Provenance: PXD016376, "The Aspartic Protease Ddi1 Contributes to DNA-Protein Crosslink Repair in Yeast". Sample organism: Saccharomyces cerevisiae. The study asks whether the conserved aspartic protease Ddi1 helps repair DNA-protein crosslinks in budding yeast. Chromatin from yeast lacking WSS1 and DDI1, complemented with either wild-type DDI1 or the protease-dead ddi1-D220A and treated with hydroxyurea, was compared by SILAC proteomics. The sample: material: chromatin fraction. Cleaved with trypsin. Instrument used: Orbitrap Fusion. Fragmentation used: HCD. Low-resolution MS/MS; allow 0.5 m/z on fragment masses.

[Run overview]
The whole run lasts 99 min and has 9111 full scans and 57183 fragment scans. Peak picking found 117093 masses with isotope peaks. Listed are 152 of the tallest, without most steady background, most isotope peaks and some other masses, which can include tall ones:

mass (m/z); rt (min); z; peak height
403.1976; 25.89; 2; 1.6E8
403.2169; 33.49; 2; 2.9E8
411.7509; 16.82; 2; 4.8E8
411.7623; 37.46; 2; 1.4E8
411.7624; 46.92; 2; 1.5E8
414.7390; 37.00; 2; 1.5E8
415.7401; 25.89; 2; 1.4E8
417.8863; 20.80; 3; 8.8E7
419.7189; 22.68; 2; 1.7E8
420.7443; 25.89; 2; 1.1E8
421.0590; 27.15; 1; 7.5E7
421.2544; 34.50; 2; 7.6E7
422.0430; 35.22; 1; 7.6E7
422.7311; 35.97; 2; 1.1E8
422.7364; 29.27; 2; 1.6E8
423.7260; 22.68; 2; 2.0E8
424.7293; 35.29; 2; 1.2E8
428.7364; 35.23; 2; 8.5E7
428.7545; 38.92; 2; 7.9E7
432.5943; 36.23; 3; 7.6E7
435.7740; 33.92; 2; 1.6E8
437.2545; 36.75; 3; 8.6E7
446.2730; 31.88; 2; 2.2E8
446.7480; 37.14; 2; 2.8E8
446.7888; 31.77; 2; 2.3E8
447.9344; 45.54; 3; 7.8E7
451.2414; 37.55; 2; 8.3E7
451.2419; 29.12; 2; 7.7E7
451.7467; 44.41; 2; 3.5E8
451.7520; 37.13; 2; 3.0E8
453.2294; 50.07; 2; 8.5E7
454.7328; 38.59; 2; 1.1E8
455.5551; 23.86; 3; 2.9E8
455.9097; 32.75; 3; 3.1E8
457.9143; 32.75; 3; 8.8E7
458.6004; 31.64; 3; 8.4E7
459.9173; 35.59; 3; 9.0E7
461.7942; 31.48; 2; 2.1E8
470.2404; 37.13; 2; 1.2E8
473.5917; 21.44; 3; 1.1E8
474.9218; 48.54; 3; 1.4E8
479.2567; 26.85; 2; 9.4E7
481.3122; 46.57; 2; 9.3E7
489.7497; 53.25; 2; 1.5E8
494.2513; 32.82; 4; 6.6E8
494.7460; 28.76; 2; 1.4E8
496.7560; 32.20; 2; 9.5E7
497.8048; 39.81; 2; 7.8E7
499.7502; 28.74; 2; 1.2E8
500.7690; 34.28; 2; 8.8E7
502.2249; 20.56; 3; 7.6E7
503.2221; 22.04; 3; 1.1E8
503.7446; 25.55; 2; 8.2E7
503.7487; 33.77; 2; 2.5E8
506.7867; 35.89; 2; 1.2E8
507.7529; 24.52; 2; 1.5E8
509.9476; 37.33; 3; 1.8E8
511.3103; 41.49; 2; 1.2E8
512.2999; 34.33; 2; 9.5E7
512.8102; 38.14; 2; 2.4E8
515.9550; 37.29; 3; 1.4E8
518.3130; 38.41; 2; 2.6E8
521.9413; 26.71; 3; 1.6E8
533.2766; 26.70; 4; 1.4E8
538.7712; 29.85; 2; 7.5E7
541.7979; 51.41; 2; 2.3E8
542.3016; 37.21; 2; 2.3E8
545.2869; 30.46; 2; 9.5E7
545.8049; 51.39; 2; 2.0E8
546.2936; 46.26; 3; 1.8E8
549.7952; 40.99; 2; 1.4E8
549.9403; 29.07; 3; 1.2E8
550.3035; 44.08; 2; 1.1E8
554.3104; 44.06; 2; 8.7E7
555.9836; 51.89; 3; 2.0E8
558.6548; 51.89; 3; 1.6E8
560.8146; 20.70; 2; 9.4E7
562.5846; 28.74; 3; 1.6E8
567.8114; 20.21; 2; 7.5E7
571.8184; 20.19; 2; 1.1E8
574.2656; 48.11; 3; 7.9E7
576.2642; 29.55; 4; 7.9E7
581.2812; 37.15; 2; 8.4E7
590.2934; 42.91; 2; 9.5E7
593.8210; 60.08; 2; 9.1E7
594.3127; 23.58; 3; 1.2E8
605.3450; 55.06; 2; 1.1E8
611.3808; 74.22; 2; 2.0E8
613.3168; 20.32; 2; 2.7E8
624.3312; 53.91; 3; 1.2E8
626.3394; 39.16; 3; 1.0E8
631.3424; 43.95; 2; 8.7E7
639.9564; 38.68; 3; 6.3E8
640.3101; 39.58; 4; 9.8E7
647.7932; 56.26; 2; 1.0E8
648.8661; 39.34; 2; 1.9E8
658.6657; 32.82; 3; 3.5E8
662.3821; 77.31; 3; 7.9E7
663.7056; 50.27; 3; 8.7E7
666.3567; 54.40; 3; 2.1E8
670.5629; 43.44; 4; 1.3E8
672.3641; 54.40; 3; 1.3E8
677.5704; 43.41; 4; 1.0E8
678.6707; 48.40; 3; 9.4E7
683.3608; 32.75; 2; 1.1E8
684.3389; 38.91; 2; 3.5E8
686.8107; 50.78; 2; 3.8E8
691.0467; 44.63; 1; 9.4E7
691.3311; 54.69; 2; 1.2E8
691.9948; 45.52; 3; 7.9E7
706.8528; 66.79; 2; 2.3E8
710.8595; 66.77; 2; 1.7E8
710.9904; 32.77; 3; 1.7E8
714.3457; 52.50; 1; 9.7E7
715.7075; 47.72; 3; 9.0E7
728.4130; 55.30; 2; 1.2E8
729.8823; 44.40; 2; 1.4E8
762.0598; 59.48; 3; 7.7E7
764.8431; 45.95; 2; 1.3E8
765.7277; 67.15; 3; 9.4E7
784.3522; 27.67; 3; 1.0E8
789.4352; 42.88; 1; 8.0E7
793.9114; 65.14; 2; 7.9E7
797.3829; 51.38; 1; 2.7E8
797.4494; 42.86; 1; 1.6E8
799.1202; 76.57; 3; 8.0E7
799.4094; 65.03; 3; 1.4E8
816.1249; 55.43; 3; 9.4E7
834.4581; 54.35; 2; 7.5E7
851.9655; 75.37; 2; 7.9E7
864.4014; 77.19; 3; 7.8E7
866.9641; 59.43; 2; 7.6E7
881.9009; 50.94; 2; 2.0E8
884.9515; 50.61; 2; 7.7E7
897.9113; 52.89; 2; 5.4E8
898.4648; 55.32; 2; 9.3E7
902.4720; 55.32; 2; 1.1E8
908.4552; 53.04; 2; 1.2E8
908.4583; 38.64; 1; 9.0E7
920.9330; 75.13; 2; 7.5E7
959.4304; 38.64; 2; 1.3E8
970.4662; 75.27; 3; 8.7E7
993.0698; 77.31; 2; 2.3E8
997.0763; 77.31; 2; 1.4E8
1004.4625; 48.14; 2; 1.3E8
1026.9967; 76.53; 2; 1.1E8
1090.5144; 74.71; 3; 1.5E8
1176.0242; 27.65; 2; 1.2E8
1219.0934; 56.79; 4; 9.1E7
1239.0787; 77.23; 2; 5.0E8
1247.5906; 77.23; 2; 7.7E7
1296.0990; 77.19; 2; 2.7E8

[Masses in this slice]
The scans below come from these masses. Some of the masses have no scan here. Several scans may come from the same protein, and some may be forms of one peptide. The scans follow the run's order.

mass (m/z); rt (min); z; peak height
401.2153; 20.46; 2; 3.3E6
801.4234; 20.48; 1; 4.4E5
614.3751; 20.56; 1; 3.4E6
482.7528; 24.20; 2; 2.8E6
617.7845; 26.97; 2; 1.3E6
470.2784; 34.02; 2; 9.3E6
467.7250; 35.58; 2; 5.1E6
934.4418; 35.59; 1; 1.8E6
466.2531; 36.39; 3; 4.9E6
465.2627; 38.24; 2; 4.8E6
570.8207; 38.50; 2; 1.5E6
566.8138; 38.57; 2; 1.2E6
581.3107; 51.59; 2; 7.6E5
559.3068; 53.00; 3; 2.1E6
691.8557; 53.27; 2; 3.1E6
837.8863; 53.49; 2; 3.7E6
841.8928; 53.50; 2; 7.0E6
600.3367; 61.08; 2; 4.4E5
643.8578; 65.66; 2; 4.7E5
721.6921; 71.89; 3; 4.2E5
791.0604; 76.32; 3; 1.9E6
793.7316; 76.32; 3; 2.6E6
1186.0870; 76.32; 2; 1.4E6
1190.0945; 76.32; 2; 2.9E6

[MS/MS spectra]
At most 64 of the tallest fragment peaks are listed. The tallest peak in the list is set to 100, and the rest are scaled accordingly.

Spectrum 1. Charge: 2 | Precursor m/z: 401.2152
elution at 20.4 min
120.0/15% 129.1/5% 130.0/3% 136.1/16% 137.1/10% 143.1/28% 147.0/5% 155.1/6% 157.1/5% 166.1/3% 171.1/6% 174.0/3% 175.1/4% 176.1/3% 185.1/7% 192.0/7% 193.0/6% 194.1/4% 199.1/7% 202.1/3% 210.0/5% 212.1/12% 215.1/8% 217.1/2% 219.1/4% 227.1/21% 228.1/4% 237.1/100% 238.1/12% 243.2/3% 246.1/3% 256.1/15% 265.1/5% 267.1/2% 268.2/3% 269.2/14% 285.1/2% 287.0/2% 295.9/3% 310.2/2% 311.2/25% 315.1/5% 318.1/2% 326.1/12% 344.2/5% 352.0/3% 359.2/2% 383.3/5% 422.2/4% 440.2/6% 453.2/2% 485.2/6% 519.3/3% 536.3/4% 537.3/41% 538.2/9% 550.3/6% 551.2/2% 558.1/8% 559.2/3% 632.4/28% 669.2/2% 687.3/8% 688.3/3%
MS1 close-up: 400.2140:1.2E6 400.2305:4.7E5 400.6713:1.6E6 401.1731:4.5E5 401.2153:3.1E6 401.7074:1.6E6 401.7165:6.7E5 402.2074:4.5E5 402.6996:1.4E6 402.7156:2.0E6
Top hit: TYPEVGK(+8) (near certain)
Peak labels: a2 at 237.1, y5 at 537.3, y3 at 311.2, imm. Y at 136.1, y5++ at 269.2, y2 at 212.1, y5 isotope at 538.2, y4 at 440.2, y1 at 155.1, b2 at 265.1, y4-H2O at 422.2, y5-H2O at 519.3

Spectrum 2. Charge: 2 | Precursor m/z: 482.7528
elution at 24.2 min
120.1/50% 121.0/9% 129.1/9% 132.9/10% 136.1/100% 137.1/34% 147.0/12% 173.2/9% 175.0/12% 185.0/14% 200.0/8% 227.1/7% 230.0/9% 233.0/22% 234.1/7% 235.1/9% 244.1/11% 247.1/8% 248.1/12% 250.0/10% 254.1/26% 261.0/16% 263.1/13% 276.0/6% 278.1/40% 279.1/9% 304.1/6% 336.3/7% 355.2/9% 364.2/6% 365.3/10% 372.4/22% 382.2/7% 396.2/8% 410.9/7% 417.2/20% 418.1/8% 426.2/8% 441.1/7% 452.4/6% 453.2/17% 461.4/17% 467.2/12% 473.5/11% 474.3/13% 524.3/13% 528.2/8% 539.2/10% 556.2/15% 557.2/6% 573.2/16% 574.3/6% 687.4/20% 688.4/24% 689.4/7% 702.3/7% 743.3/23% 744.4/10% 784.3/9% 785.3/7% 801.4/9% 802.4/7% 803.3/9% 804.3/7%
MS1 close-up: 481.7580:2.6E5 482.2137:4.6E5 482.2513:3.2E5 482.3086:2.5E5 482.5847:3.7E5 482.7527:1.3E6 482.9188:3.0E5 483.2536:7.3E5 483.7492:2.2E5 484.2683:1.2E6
Top hit: YNYAAQK(+8)V (near certain)
Peak labels: b2 at 278.1, y2 at 254.1, y6 at 687.4, y4 at 453.2, b2-NH3 at 261.0, y5 at 524.3, a2 at 250.0, y7 at 801.4, y7-NH3 at 784.3, y3 at 382.2, b3 at 441.1, y4++ at 227.1, y3-H2O at 364.2

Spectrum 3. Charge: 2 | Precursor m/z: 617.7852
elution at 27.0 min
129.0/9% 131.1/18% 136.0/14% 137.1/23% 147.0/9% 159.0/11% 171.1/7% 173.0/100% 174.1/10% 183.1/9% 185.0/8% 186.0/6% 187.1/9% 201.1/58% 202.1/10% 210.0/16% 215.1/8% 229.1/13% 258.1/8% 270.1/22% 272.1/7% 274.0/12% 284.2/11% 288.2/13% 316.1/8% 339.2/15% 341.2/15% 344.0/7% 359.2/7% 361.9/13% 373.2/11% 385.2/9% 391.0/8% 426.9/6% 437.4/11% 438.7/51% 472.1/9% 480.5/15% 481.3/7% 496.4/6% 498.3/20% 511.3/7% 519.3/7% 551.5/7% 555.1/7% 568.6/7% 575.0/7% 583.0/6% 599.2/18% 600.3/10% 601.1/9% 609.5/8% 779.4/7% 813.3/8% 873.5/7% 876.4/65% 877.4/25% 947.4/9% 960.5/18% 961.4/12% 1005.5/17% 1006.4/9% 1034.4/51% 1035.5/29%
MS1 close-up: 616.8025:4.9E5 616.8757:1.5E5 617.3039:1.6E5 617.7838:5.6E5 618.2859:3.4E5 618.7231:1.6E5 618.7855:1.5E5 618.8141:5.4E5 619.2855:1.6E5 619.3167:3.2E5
Top hit: SISAPMENEEK (near certain)
Peak labels: a2 at 173.0, y7 at 876.4, b2 at 201.1, y7++ at 438.7, y9 at 1034.4, y9 isotope at 1035.5, y7 isotope at 877.4, b3-H2O at 270.1, b4-H2O at 341.2, b3 at 288.2, y1 at 147.0, y8 at 947.4, y1-H2O at 129.0, b2-H2O at 183.1, y2-H2O at 258.1, b8-NH3 at 813.3, b4 at 359.2, y4 at 519.3, y6 at 779.4

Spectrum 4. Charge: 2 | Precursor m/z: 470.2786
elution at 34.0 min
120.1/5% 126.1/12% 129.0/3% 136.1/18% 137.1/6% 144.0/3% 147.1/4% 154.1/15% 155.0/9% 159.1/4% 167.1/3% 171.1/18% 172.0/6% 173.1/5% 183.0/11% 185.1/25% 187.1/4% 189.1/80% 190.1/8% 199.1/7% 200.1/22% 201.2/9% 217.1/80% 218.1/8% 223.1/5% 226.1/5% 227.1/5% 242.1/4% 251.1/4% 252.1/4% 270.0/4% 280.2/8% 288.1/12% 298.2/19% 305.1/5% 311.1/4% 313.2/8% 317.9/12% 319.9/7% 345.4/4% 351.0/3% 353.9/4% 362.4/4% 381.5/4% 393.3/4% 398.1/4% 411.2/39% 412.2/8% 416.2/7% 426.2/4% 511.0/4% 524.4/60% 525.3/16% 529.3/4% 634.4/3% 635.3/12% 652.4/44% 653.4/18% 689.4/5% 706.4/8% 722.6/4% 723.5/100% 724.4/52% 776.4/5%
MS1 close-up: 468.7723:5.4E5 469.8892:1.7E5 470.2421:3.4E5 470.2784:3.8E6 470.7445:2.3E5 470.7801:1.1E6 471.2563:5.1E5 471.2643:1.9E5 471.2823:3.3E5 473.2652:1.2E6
Top hit: SEAQIILR(+10) (near certain)
Peak labels: y6 at 723.5, b2 at 217.1, a2 at 189.1, y4 at 524.4, y6 isotope at 724.4, y5 at 652.4, y3 at 411.2, y1 at 185.1, y2 at 298.2, y5 isotope at 653.4, y4 isotope at 525.3, b3 at 288.1, y5-NH3 at 635.3, y6-NH3 at 706.4, y3 isotope at 412.2, y2-H2O at 280.2, b4 at 416.2, b2-H2O at 199.1, b3-H2O at 270.0, b5 at 529.3, y3-H2O at 393.3, b4-H2O at 398.1, y1-H2O at 167.1, y5-H2O at 634.4

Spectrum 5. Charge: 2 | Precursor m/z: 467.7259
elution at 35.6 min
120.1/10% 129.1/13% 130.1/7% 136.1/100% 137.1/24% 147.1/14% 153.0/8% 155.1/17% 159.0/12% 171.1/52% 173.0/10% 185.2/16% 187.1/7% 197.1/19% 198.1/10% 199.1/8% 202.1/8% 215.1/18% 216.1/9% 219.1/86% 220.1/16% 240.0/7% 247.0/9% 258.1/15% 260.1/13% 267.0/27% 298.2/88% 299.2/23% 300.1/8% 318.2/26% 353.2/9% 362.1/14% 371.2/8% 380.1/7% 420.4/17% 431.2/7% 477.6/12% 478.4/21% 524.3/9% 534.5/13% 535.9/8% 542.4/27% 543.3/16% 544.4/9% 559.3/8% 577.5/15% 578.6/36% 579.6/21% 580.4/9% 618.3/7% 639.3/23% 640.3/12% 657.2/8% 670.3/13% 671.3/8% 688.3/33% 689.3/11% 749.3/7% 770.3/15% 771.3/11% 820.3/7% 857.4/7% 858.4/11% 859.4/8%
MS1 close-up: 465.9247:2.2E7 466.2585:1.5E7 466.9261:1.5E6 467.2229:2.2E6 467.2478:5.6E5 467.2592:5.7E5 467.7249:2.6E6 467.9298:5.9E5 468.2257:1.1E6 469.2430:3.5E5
Top hit: DMEQLYK(+8) (near certain)
Peak labels: imm. Y at 136.1, a2 at 219.1, y5 at 688.3, y2 at 318.2, y1 at 155.1, y5-H2O at 670.3, y5 isotope at 689.3, b2 at 247.0, y4 at 559.3, y3 at 431.2

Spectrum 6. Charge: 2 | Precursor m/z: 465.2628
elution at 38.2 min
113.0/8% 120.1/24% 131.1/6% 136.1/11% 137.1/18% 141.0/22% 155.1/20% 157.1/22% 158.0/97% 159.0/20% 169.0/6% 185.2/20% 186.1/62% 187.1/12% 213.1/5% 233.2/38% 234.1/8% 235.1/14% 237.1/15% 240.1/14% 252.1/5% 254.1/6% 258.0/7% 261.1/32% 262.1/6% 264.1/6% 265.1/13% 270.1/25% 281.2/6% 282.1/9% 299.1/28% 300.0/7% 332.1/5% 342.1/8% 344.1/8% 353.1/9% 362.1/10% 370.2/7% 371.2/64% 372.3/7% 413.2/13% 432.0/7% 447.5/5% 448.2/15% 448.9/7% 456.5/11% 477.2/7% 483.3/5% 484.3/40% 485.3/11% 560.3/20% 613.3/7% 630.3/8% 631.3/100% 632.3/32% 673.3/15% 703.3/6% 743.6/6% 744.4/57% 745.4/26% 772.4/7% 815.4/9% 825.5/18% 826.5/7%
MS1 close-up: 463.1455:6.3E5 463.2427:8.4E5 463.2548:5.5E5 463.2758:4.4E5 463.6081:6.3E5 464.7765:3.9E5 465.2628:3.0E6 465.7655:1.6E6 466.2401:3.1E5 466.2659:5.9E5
Top hit: NAIFLTDK(+8) (near certain)
Peak labels: y5 at 631.3, a2 at 158.0, y3 at 371.2, b2 at 186.1, y6 at 744.4, y4 at 484.3, y5 isotope at 632.3, b3 at 299.1, y6 isotope at 745.4, y2 at 270.1, imm. F at 120.1, y1 at 155.1, y1-H2O at 137.1, parent-H2O++ at 456.5, y4 isotope at 485.3, b3-NH3 at 282.1, y3-H2O at 353.1, y7 at 815.4, y3 isotope at 372.3, y5-H2O at 613.3, b3-H2O at 281.2, b2-NH3 at 169.0, y2-H2O at 252.1

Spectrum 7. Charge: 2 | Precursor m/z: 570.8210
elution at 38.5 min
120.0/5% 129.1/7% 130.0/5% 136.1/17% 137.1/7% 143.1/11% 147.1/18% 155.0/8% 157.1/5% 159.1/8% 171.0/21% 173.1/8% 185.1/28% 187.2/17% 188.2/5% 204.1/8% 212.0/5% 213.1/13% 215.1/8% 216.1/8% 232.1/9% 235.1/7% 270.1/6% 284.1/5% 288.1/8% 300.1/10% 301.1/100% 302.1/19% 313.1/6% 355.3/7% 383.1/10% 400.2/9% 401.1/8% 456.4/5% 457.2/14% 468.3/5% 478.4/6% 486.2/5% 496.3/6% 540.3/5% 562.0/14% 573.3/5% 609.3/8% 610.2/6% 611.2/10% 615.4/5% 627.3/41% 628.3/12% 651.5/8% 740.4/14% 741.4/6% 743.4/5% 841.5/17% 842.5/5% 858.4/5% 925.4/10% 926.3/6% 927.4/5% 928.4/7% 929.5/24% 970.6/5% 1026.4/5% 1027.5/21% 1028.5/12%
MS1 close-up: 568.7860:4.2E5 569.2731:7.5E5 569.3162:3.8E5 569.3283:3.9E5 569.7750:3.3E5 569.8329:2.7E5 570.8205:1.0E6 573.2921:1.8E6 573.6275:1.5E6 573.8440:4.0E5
Top hit: LGETLGLGSTGK(+8) (near certain)
Peak labels: y7 at 627.3, b10 at 929.5, b2 at 171.0, y11 at 1027.5, y9 at 841.5, y5 at 457.2, parent-H2O++ at 562.0, y8 at 740.4, y7 isotope at 628.3, y11 isotope at 1028.5, a2 at 143.1, b4-H2O at 383.1, b3 at 300.1, y4 at 400.2, y7-H2O at 609.3, y1 at 155.0, b5-H2O at 496.3, b8 at 741.4, y3 at 313.1, y9 isotope at 842.5, y2 at 212.0, y10 at 970.6

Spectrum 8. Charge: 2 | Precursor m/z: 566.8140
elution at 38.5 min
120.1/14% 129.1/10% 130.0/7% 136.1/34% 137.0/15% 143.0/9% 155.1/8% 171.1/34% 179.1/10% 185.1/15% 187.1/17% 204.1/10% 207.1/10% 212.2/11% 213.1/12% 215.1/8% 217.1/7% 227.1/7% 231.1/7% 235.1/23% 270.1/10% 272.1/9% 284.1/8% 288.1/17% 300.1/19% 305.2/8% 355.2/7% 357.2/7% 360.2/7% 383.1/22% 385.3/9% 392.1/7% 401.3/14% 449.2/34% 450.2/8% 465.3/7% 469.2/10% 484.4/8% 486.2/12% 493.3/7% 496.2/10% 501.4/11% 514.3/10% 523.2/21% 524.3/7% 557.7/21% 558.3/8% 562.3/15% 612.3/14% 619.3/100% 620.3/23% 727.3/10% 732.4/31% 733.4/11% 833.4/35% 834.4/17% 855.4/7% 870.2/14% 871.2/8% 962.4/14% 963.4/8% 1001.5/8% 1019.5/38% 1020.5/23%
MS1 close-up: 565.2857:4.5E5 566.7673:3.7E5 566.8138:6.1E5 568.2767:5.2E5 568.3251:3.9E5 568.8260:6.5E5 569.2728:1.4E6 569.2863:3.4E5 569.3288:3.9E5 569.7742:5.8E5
Against scan 7, this peptide measures about 8.01 Da lighter. Shared peaks include scan 7's b2 and b3. Shifted by that mass: scan 7's y2 to 204.1, y3 to 305.2, y4 to 392.1, y5 to 449.2, y7 to 619.3.
Top hit: LGETLGLGSTGK (near certain)
Peak labels: y7 at 619.3, y11 at 1019.5, y9 at 833.4, b2 at 171.1, y5 at 449.2, y8 at 732.4, y7 isotope at 620.3, y11 isotope at 1020.5, b4-H2O at 383.1, parent-H2O++ at 557.7, b3 at 300.1, y2-NH3 at 187.1, y3-NH3 at 288.1, y9 isotope at 834.4, y6 at 562.3, y10 at 962.4, b4 at 401.3, a5 at 486.2, y8 isotope at 733.4, b5-H2O at 496.2, b5 at 514.3, y2 at 204.1, y1-H2O at 129.1, a2 at 143.0, a3 at 272.1, y3 at 305.2, y5 isotope at 450.2, y10 isotope at 963.4, y11-H2O at 1001.5, y4 at 392.1

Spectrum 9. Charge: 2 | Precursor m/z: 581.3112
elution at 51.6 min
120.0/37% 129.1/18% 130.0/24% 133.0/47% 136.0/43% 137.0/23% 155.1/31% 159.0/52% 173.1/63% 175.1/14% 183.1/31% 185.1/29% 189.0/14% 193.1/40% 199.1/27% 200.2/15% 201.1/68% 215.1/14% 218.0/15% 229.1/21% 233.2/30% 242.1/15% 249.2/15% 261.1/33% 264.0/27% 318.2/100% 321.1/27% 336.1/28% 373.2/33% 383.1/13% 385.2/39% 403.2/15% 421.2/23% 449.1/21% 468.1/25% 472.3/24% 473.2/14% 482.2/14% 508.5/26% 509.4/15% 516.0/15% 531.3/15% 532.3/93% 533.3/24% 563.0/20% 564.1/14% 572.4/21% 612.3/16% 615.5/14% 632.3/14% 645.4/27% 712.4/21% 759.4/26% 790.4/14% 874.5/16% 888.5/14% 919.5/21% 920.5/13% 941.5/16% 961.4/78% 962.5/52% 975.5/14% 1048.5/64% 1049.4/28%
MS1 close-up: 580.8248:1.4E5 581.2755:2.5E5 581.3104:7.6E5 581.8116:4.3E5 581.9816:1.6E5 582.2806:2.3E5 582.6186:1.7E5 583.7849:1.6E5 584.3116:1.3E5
Top hit: LSSDNIFSLR(+10) (near certain)
Peak labels: y4 at 532.3, y8 at 961.4, b2 at 201.1, y9 at 1048.5, a2 at 173.1, y8 isotope at 962.5, y3 at 385.2, imm. F at 120.0, b2-H2O at 183.1, y1 at 185.1, y9 isotope at 1049.4, y5 at 645.4, y6 at 759.4, y4 isotope at 533.3, parent-H2O++ at 572.4, b6-H2O at 612.3, y7 at 874.5, b4 at 403.2

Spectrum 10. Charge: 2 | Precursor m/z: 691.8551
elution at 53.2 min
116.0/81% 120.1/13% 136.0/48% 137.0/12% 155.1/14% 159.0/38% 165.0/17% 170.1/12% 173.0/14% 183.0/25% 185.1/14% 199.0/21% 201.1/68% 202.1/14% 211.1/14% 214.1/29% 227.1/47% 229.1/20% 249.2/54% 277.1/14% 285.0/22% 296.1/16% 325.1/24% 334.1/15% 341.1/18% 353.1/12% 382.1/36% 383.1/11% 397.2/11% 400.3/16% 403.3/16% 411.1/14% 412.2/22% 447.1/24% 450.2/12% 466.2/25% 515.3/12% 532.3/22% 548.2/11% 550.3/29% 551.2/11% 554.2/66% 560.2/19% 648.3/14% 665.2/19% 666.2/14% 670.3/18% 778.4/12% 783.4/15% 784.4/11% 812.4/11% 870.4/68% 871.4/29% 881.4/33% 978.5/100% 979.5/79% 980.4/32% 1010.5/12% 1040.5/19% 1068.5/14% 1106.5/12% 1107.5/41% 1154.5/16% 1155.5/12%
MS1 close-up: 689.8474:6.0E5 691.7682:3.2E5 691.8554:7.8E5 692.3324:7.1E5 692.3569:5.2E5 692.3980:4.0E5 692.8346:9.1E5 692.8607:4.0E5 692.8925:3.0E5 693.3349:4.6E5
Top hit: EVNGLSLEEAWK(+8) (near certain)
Peak labels: a2 at 201.1, y7 at 870.4, imm. W at 159.0, b4-H2O at 382.1, y7 isotope at 871.4, b3-H2O at 325.1, y3 at 412.2, b2 at 229.1, y9 at 1040.5, y2 at 341.1, y5 at 670.3, b4 at 400.3, y10 at 1154.5, y6 at 783.4, y1 at 155.1, b2-H2O at 211.1, y10 isotope at 1155.5

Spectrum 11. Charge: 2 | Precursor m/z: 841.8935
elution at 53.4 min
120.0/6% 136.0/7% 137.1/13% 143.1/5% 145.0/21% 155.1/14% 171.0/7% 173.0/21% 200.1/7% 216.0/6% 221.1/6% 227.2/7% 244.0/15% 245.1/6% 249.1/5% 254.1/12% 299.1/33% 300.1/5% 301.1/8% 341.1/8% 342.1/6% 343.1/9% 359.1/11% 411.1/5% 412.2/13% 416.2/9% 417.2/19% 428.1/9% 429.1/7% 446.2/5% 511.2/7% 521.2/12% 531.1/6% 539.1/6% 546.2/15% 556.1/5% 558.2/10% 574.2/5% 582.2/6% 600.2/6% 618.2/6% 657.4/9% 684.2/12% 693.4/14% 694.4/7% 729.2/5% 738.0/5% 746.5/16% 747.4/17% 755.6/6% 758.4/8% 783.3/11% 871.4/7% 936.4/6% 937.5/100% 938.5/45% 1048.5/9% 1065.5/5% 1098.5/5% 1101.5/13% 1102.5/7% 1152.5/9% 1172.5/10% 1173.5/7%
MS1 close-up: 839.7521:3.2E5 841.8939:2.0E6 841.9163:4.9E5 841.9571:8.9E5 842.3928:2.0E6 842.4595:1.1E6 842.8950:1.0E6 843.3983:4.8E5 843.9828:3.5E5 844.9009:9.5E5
Top hit: TAQDDSQPFFEYVK(+8) (near certain)
Peak labels: y7 at 937.5, y7 isotope at 938.5, a2 at 145.0, b2 at 173.0, y3 at 417.2, b7 at 746.5, y4 at 546.2, y5 at 693.4, y1 or b2-H2O at 155.1, y1-H2O at 137.1, y2 at 254.1, y8-NH3 at 1048.5, b4 at 416.2, y9 at 1152.5, b3 at 301.1, imm. Y at 136.0, y5 isotope at 694.4, b6 at 618.2, b5 at 531.1, b6-H2O at 600.2, imm. F at 120.0, y8 at 1065.5, b7-NH3 at 729.2

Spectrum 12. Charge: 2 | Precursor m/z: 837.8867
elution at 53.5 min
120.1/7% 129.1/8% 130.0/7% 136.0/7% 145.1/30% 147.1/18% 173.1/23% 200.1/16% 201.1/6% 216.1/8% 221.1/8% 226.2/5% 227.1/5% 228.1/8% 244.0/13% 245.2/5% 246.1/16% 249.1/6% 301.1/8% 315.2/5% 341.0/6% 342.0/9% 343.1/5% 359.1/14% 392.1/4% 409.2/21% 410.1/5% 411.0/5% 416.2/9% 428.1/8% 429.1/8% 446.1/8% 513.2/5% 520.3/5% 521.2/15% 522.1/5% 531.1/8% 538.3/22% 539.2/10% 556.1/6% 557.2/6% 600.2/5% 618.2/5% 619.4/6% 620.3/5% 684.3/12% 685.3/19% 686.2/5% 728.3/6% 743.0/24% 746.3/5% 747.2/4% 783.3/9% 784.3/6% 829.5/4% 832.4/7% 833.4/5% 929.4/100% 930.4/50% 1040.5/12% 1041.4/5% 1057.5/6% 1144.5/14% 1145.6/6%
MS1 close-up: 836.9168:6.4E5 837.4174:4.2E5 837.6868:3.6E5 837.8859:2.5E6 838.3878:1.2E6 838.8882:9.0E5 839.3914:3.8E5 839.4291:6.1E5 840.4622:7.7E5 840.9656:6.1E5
Compared with scan 11, this peptide measures about 8.01 Da lighter. Shared peaks include scan 11's b2, b3, b4, b5, b6 and b7. Shifted by that mass: that scan's y2 to 246.1, y3 to 409.2, y4 to 538.3, y5 to 685.3, y7 to 929.4.
Top hit: TAQDDSQPFFEYVK (near certain)
Peak labels: y7 at 929.4, y7 isotope at 930.4, a2 at 145.1, y12-H2O++ at 743.0, b2 at 173.1, y4 at 538.3, y3 at 409.2, y5 at 685.3, y1 at 147.1, y2 at 246.1, y4-NH3 at 521.2, y9 at 1144.5, y8-NH3 at 1040.5, y4 isotope at 539.2, b4 at 416.2, y2-H2O at 228.1, b3 at 301.1, b5 at 531.1, y1-H2O at 129.1, imm. Y at 136.0, imm. F at 120.1, y6 at 832.4, b7-H2O at 728.3, y8 at 1057.5, y9 isotope at 1145.6, b5-H2O at 513.2, y5 isotope at 686.2, b6 at 618.2, y8-NH3 isotope at 1041.4, b6-H2O at 600.2, y4-NH3 isotope at 522.1, y3 isotope at 410.1, b7 at 746.3, y3-NH3 at 392.1

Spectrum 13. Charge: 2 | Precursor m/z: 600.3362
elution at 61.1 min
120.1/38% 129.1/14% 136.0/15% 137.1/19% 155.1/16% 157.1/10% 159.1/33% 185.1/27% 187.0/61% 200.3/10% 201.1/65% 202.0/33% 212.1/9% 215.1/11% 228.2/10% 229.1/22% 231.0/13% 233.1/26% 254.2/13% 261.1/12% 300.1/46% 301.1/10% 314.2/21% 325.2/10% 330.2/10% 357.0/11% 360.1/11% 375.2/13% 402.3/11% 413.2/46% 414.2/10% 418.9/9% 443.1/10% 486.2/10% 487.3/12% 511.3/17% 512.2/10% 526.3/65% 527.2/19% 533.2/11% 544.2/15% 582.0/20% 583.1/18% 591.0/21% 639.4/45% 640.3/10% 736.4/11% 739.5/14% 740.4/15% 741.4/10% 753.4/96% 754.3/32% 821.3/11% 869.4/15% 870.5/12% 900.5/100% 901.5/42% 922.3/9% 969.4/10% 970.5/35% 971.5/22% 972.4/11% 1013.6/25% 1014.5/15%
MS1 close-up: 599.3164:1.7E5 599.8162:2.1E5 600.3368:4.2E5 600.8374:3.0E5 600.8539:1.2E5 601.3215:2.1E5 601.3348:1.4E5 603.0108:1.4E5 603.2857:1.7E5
Top hit: GELFNLLVER(+10) (near certain)
Peak labels: y7 at 900.5, y6 at 753.4, y4 at 526.3, b2 at 187.0, b3 at 300.1, y3 at 413.2, y5 at 639.4, y7 isotope at 901.5, imm. F at 120.1, a2 at 159.1, y6 isotope at 754.3, y1 at 185.1, y8 at 1013.6, y2 at 314.2, y4 isotope at 527.2, b8-NH3 at 869.4, b5-NH3 at 544.2, y8 isotope at 1014.5, y6-NH3 at 736.4, y3 isotope at 414.2, y5 isotope at 640.3

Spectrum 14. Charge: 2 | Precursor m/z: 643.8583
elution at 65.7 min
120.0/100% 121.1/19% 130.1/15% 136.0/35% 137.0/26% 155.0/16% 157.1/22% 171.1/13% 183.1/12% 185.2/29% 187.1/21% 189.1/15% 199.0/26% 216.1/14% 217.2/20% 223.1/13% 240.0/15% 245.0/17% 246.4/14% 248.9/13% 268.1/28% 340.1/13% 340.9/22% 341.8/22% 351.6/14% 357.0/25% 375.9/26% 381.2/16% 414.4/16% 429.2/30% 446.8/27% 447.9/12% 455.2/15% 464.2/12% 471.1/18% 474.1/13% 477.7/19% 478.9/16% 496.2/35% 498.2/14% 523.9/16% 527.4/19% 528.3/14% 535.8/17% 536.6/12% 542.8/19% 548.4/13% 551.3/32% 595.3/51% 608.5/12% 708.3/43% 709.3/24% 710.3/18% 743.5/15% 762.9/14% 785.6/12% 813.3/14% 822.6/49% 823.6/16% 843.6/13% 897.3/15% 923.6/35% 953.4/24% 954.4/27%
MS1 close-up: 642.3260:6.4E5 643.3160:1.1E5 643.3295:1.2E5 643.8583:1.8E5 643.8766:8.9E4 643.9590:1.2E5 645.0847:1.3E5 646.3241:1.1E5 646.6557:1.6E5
Top hit: ESFTNLVDILK(+8) (near certain)
Peak labels: imm. F at 120.0, y5 at 595.3, y7 at 822.6, y6 at 708.3, y4 at 496.2, y8 at 923.6, y2 at 268.1, b2-H2O at 199.0, y6 isotope at 709.3, b2 at 217.2, y9++ at 535.8, y3 at 381.2, y7 isotope at 823.6, y1 at 155.0, a2 at 189.1

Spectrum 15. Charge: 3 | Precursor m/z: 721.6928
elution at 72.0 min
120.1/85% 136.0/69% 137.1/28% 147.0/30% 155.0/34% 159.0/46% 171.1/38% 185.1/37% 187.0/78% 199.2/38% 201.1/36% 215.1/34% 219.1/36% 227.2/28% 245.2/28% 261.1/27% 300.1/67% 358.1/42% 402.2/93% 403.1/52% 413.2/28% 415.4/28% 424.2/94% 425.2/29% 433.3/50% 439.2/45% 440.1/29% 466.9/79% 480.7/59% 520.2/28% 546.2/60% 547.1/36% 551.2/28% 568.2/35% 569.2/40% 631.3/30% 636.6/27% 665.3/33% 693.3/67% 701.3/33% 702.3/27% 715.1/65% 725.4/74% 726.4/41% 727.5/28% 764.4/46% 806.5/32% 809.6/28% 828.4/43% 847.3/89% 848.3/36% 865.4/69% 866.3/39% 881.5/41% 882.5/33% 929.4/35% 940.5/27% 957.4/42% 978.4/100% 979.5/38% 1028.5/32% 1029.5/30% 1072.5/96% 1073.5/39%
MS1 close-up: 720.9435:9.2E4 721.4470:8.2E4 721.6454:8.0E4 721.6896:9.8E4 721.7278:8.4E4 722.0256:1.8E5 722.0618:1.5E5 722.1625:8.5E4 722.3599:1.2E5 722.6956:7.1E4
Top hit: RTSSNFATLIDEIFEYEK (near certain)
Peak labels: b9 at 978.4, y8 at 1072.5, imm. F at 120.1, b8 at 865.4, imm. Y at 136.0, b6 at 693.3, b5 or b10++ at 546.2, b8++ at 433.3, b7 at 764.4, y3 at 439.2, y6 at 828.4, y7 at 957.4, b8 isotope at 866.3, y8 isotope at 1073.5, b9 isotope at 979.5, y4 at 568.2, y1 at 147.0, y4-NH3 at 551.2, y13++ at 809.6

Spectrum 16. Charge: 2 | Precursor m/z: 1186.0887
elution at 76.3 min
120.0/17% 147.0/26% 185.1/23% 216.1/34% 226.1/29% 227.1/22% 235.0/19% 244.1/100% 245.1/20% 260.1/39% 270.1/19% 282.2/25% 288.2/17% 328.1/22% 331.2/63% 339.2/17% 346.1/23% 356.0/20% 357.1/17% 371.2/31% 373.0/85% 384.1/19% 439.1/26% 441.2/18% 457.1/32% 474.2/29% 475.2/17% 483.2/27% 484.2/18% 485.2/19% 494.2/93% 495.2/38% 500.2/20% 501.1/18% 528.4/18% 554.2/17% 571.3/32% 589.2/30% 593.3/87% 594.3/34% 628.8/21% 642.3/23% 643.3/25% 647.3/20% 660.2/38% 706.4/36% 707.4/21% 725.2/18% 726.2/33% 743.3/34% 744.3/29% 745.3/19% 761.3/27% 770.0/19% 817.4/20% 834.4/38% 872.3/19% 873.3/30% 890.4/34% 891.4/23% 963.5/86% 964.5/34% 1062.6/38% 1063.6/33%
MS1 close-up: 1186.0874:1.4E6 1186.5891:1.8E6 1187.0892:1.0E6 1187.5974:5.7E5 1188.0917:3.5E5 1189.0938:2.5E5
Top hit: NEETDATFSNSLVEQIVYALK (near certain)
Peak labels: b2 at 244.1, y4 at 494.2, y5 at 593.3, y8 at 963.5, b3 at 373.0, y3 at 331.2, y2 at 260.1, y4 isotope at 495.2, b6 at 660.2, y9 at 1062.6, y7 at 834.4, y6 at 706.4, y8 isotope at 964.5, b8-H2O at 890.4, a2 at 216.1, b7-H2O at 743.3, y5 isotope at 594.3, b4-NH3 at 457.1, b5 at 589.2, b2-H2O at 226.1, b4 at 474.2, b7 at 761.3, y1 at 147.0, b6-NH3 at 643.3, b6-H2O at 642.3, y6 isotope at 707.4, b3-NH3 at 356.0, y7-NH3 at 817.4, imm. F at 120.0

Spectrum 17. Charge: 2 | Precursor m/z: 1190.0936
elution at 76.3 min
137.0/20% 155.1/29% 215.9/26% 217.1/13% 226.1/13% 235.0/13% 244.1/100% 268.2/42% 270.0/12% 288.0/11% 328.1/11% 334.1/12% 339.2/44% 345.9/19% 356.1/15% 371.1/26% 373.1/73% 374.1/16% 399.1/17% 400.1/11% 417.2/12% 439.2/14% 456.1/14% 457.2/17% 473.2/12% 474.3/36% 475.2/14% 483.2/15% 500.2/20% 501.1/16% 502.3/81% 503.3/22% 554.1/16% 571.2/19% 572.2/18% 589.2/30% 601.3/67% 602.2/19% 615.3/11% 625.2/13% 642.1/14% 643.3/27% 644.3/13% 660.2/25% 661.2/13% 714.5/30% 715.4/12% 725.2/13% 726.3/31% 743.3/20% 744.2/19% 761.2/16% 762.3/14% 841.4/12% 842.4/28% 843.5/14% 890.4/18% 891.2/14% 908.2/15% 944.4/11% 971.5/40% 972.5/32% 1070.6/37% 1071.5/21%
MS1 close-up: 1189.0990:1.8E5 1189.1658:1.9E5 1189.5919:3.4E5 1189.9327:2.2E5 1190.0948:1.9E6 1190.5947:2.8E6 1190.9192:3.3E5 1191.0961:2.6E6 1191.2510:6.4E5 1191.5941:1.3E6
Compared with scan 16, the neutral mass is about 8.01 Da heavier. The peaks in common include scan 16's b2, b3, b4, b5, b6 and b7. Moved by the same mass: that scan's y1 to 155.1, y2 to 268.2, y3 to 339.2, y4 to 502.3, y5 to 601.3.
Top hit: NEETDATFSNSLVEQIVYALK(+8) (near certain)
Peak labels: b2 at 244.1, y4 at 502.3, b3 at 373.1, y5 at 601.3, y3 at 339.2, y2 at 268.2, y8 at 971.5, y9 at 1070.6, b4 at 474.3, b5 at 589.2, y6 at 714.5, y1 at 155.1, y7 at 842.4, b6-NH3 at 643.3, b6 at 660.2, y4 isotope at 503.3, y9 isotope at 1071.5, y1-H2O at 137.0, b7-H2O at 743.3, y5 isotope at 602.2, b5-H2O at 571.2, b8-H2O at 890.4, b4-NH3 at 457.2, b3 isotope at 374.1, b7 at 761.2, b3-NH3 at 356.1, b8 at 908.2, b6-H2O at 642.1, b4 isotope at 475.2, b4-H2O at 456.1, y7 isotope at 843.5, b6 isotope at 661.2, b2-H2O at 226.1, b6-NH3 isotope at 644.3, y6 isotope at 715.4

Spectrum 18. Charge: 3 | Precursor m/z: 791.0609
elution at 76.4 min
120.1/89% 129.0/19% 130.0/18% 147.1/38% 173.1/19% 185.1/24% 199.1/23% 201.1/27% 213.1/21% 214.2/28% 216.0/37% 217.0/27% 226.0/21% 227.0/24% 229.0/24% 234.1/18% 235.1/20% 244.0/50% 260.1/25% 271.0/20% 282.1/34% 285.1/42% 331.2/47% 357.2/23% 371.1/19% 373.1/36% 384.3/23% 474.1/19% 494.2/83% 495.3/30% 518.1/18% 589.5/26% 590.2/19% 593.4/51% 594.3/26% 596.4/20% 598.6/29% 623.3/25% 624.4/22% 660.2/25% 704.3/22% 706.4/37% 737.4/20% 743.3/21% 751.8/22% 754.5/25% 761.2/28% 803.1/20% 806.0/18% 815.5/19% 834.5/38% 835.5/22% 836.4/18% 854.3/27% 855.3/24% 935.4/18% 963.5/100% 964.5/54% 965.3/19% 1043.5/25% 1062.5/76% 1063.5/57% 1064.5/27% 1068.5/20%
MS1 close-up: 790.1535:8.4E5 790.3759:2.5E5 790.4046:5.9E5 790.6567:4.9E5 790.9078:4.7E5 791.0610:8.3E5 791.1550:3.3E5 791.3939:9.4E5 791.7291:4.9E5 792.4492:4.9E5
The same neutral mass as scan 16, at another charge and at about the same time. Shared peaks include that scan's y2, y3, y4, y5, y6, y7, y8 and y9.
Top hit: NEETDATFSNSLVEQIVYALK (near certain)
Peak labels: y8 at 963.5, imm. F at 120.1, y4 at 494.2, y9 at 1062.5, y9 isotope at 1063.5, y8 isotope at 964.5, y5 at 593.4, b2 at 244.0, y3 at 331.2, y1 at 147.1, y7 at 834.5, a2 at 216.0, y6 at 706.4, b3 at 373.1, y4 isotope at 495.3, b11++ at 598.6, b7 at 761.2, y5 isotope at 594.3, y2 at 260.1, b6 at 660.2, b2-NH3 at 227.0, y7 isotope at 835.5, b2-H2O at 226.0, b7-H2O at 743.3, b4 at 474.1, y1-H2O at 129.0, y14++ at 806.0

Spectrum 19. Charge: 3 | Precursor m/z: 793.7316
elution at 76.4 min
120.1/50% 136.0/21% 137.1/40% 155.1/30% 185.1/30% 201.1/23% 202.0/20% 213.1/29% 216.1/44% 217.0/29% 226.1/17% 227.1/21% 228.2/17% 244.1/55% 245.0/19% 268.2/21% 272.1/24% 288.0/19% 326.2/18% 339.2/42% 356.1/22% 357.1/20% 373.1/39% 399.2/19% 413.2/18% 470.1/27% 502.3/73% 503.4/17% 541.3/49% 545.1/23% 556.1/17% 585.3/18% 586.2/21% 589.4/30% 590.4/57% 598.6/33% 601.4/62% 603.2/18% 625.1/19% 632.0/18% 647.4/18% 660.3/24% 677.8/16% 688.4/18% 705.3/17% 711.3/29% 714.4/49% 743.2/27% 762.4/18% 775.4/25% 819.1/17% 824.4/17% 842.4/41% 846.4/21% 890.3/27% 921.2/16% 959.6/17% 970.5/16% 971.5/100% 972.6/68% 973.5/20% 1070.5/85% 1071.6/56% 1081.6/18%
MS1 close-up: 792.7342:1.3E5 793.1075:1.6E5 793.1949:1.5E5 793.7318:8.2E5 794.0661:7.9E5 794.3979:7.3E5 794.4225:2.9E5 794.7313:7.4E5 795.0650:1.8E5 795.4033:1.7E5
Same neutral mass as scan 17, at another charge and at about the same time. The peaks in common include scan 17's y2, y3, y4, y5, y6, y7, y8 and y9.
Top hit: NEETDATFSNSLVEQIVYALK(+8) (near certain)
Peak labels: y8 at 971.5, y9 at 1070.5, y4 at 502.3, y8 isotope at 972.6, y5 at 601.4, y9 isotope at 1071.6, b2 at 244.1, imm. F at 120.1, y6 at 714.4, a2 at 216.1, y3 at 339.2, y7 at 842.4, y1-H2O at 137.1, b3 at 373.1, b11++ at 598.6, y1 at 155.1, b7-H2O at 743.2, b8-H2O or b16++ at 890.3, b6 at 660.3, y2 at 268.2, imm. Y at 136.0, y4 isotope at 503.4, b2-H2O at 226.1, b15-H2O++ or y7-H2O at 824.4

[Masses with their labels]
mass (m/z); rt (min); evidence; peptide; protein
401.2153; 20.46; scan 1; TYPEVGK(+8); YDL124W
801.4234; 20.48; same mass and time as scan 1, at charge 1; TYPEVGK(+8); YDL124W
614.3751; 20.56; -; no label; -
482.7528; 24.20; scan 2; YNYAAQK(+8)V; YDL124W
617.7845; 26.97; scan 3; SISAPMENEEK; GIN4
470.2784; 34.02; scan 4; SEAQIILR(+10); YDL124W
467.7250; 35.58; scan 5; DMEQLYK(+8); YDL124W
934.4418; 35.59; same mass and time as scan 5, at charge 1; DMEQLYK(+8); YDL124W
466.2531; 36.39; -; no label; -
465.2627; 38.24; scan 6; NAIFLTDK(+8); YDL124W
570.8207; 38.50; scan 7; LGETLGLGSTGK(+8); GIN4
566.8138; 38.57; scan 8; LGETLGLGSTGK; GIN4
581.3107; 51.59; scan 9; LSSDNIFSLR(+10); GIN4
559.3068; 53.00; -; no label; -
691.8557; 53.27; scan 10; EVNGLSLEEAWK(+8); YDL124W
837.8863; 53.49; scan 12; TAQDDSQPFFEYVK; YDL124W
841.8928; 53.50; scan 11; TAQDDSQPFFEYVK(+8); YDL124W
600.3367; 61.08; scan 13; GELFNLLVER(+10); GIN4
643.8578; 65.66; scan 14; ESFTNLVDILK(+8); GIN4
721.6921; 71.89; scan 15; RTSSNFATLIDEIFEYEK; GIN4
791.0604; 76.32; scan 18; NEETDATFSNSLVEQIVYALK; YDL124W
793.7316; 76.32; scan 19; NEETDATFSNSLVEQIVYALK(+8); YDL124W
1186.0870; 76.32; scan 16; NEETDATFSNSLVEQIVYALK; YDL124W
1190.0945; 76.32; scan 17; NEETDATFSNSLVEQIVYALK(+8); YDL124W

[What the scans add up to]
- Scans 1, 2, 4, 5, 6, 10, 11, 12, 16, 17, 18 and 19: 8 peptides of NADPH-dependent alpha-keto amide reductase (YDL124W, Q07551). These scans cover residues 31-51, 66-72, 82-89, 129-147, 217-230, 239-246 and 305-312 of its 312 residues.
- Scans 3, 7, 8, 9, 13, 14 and 15: 6 peptides of Serine/threonine-protein kinase GIN4 (GIN4, Q12263). These scans cover residues 21-32, 116-125, 538-555, 637-647, 821-831 and 1085-1094 of its 1142 residues.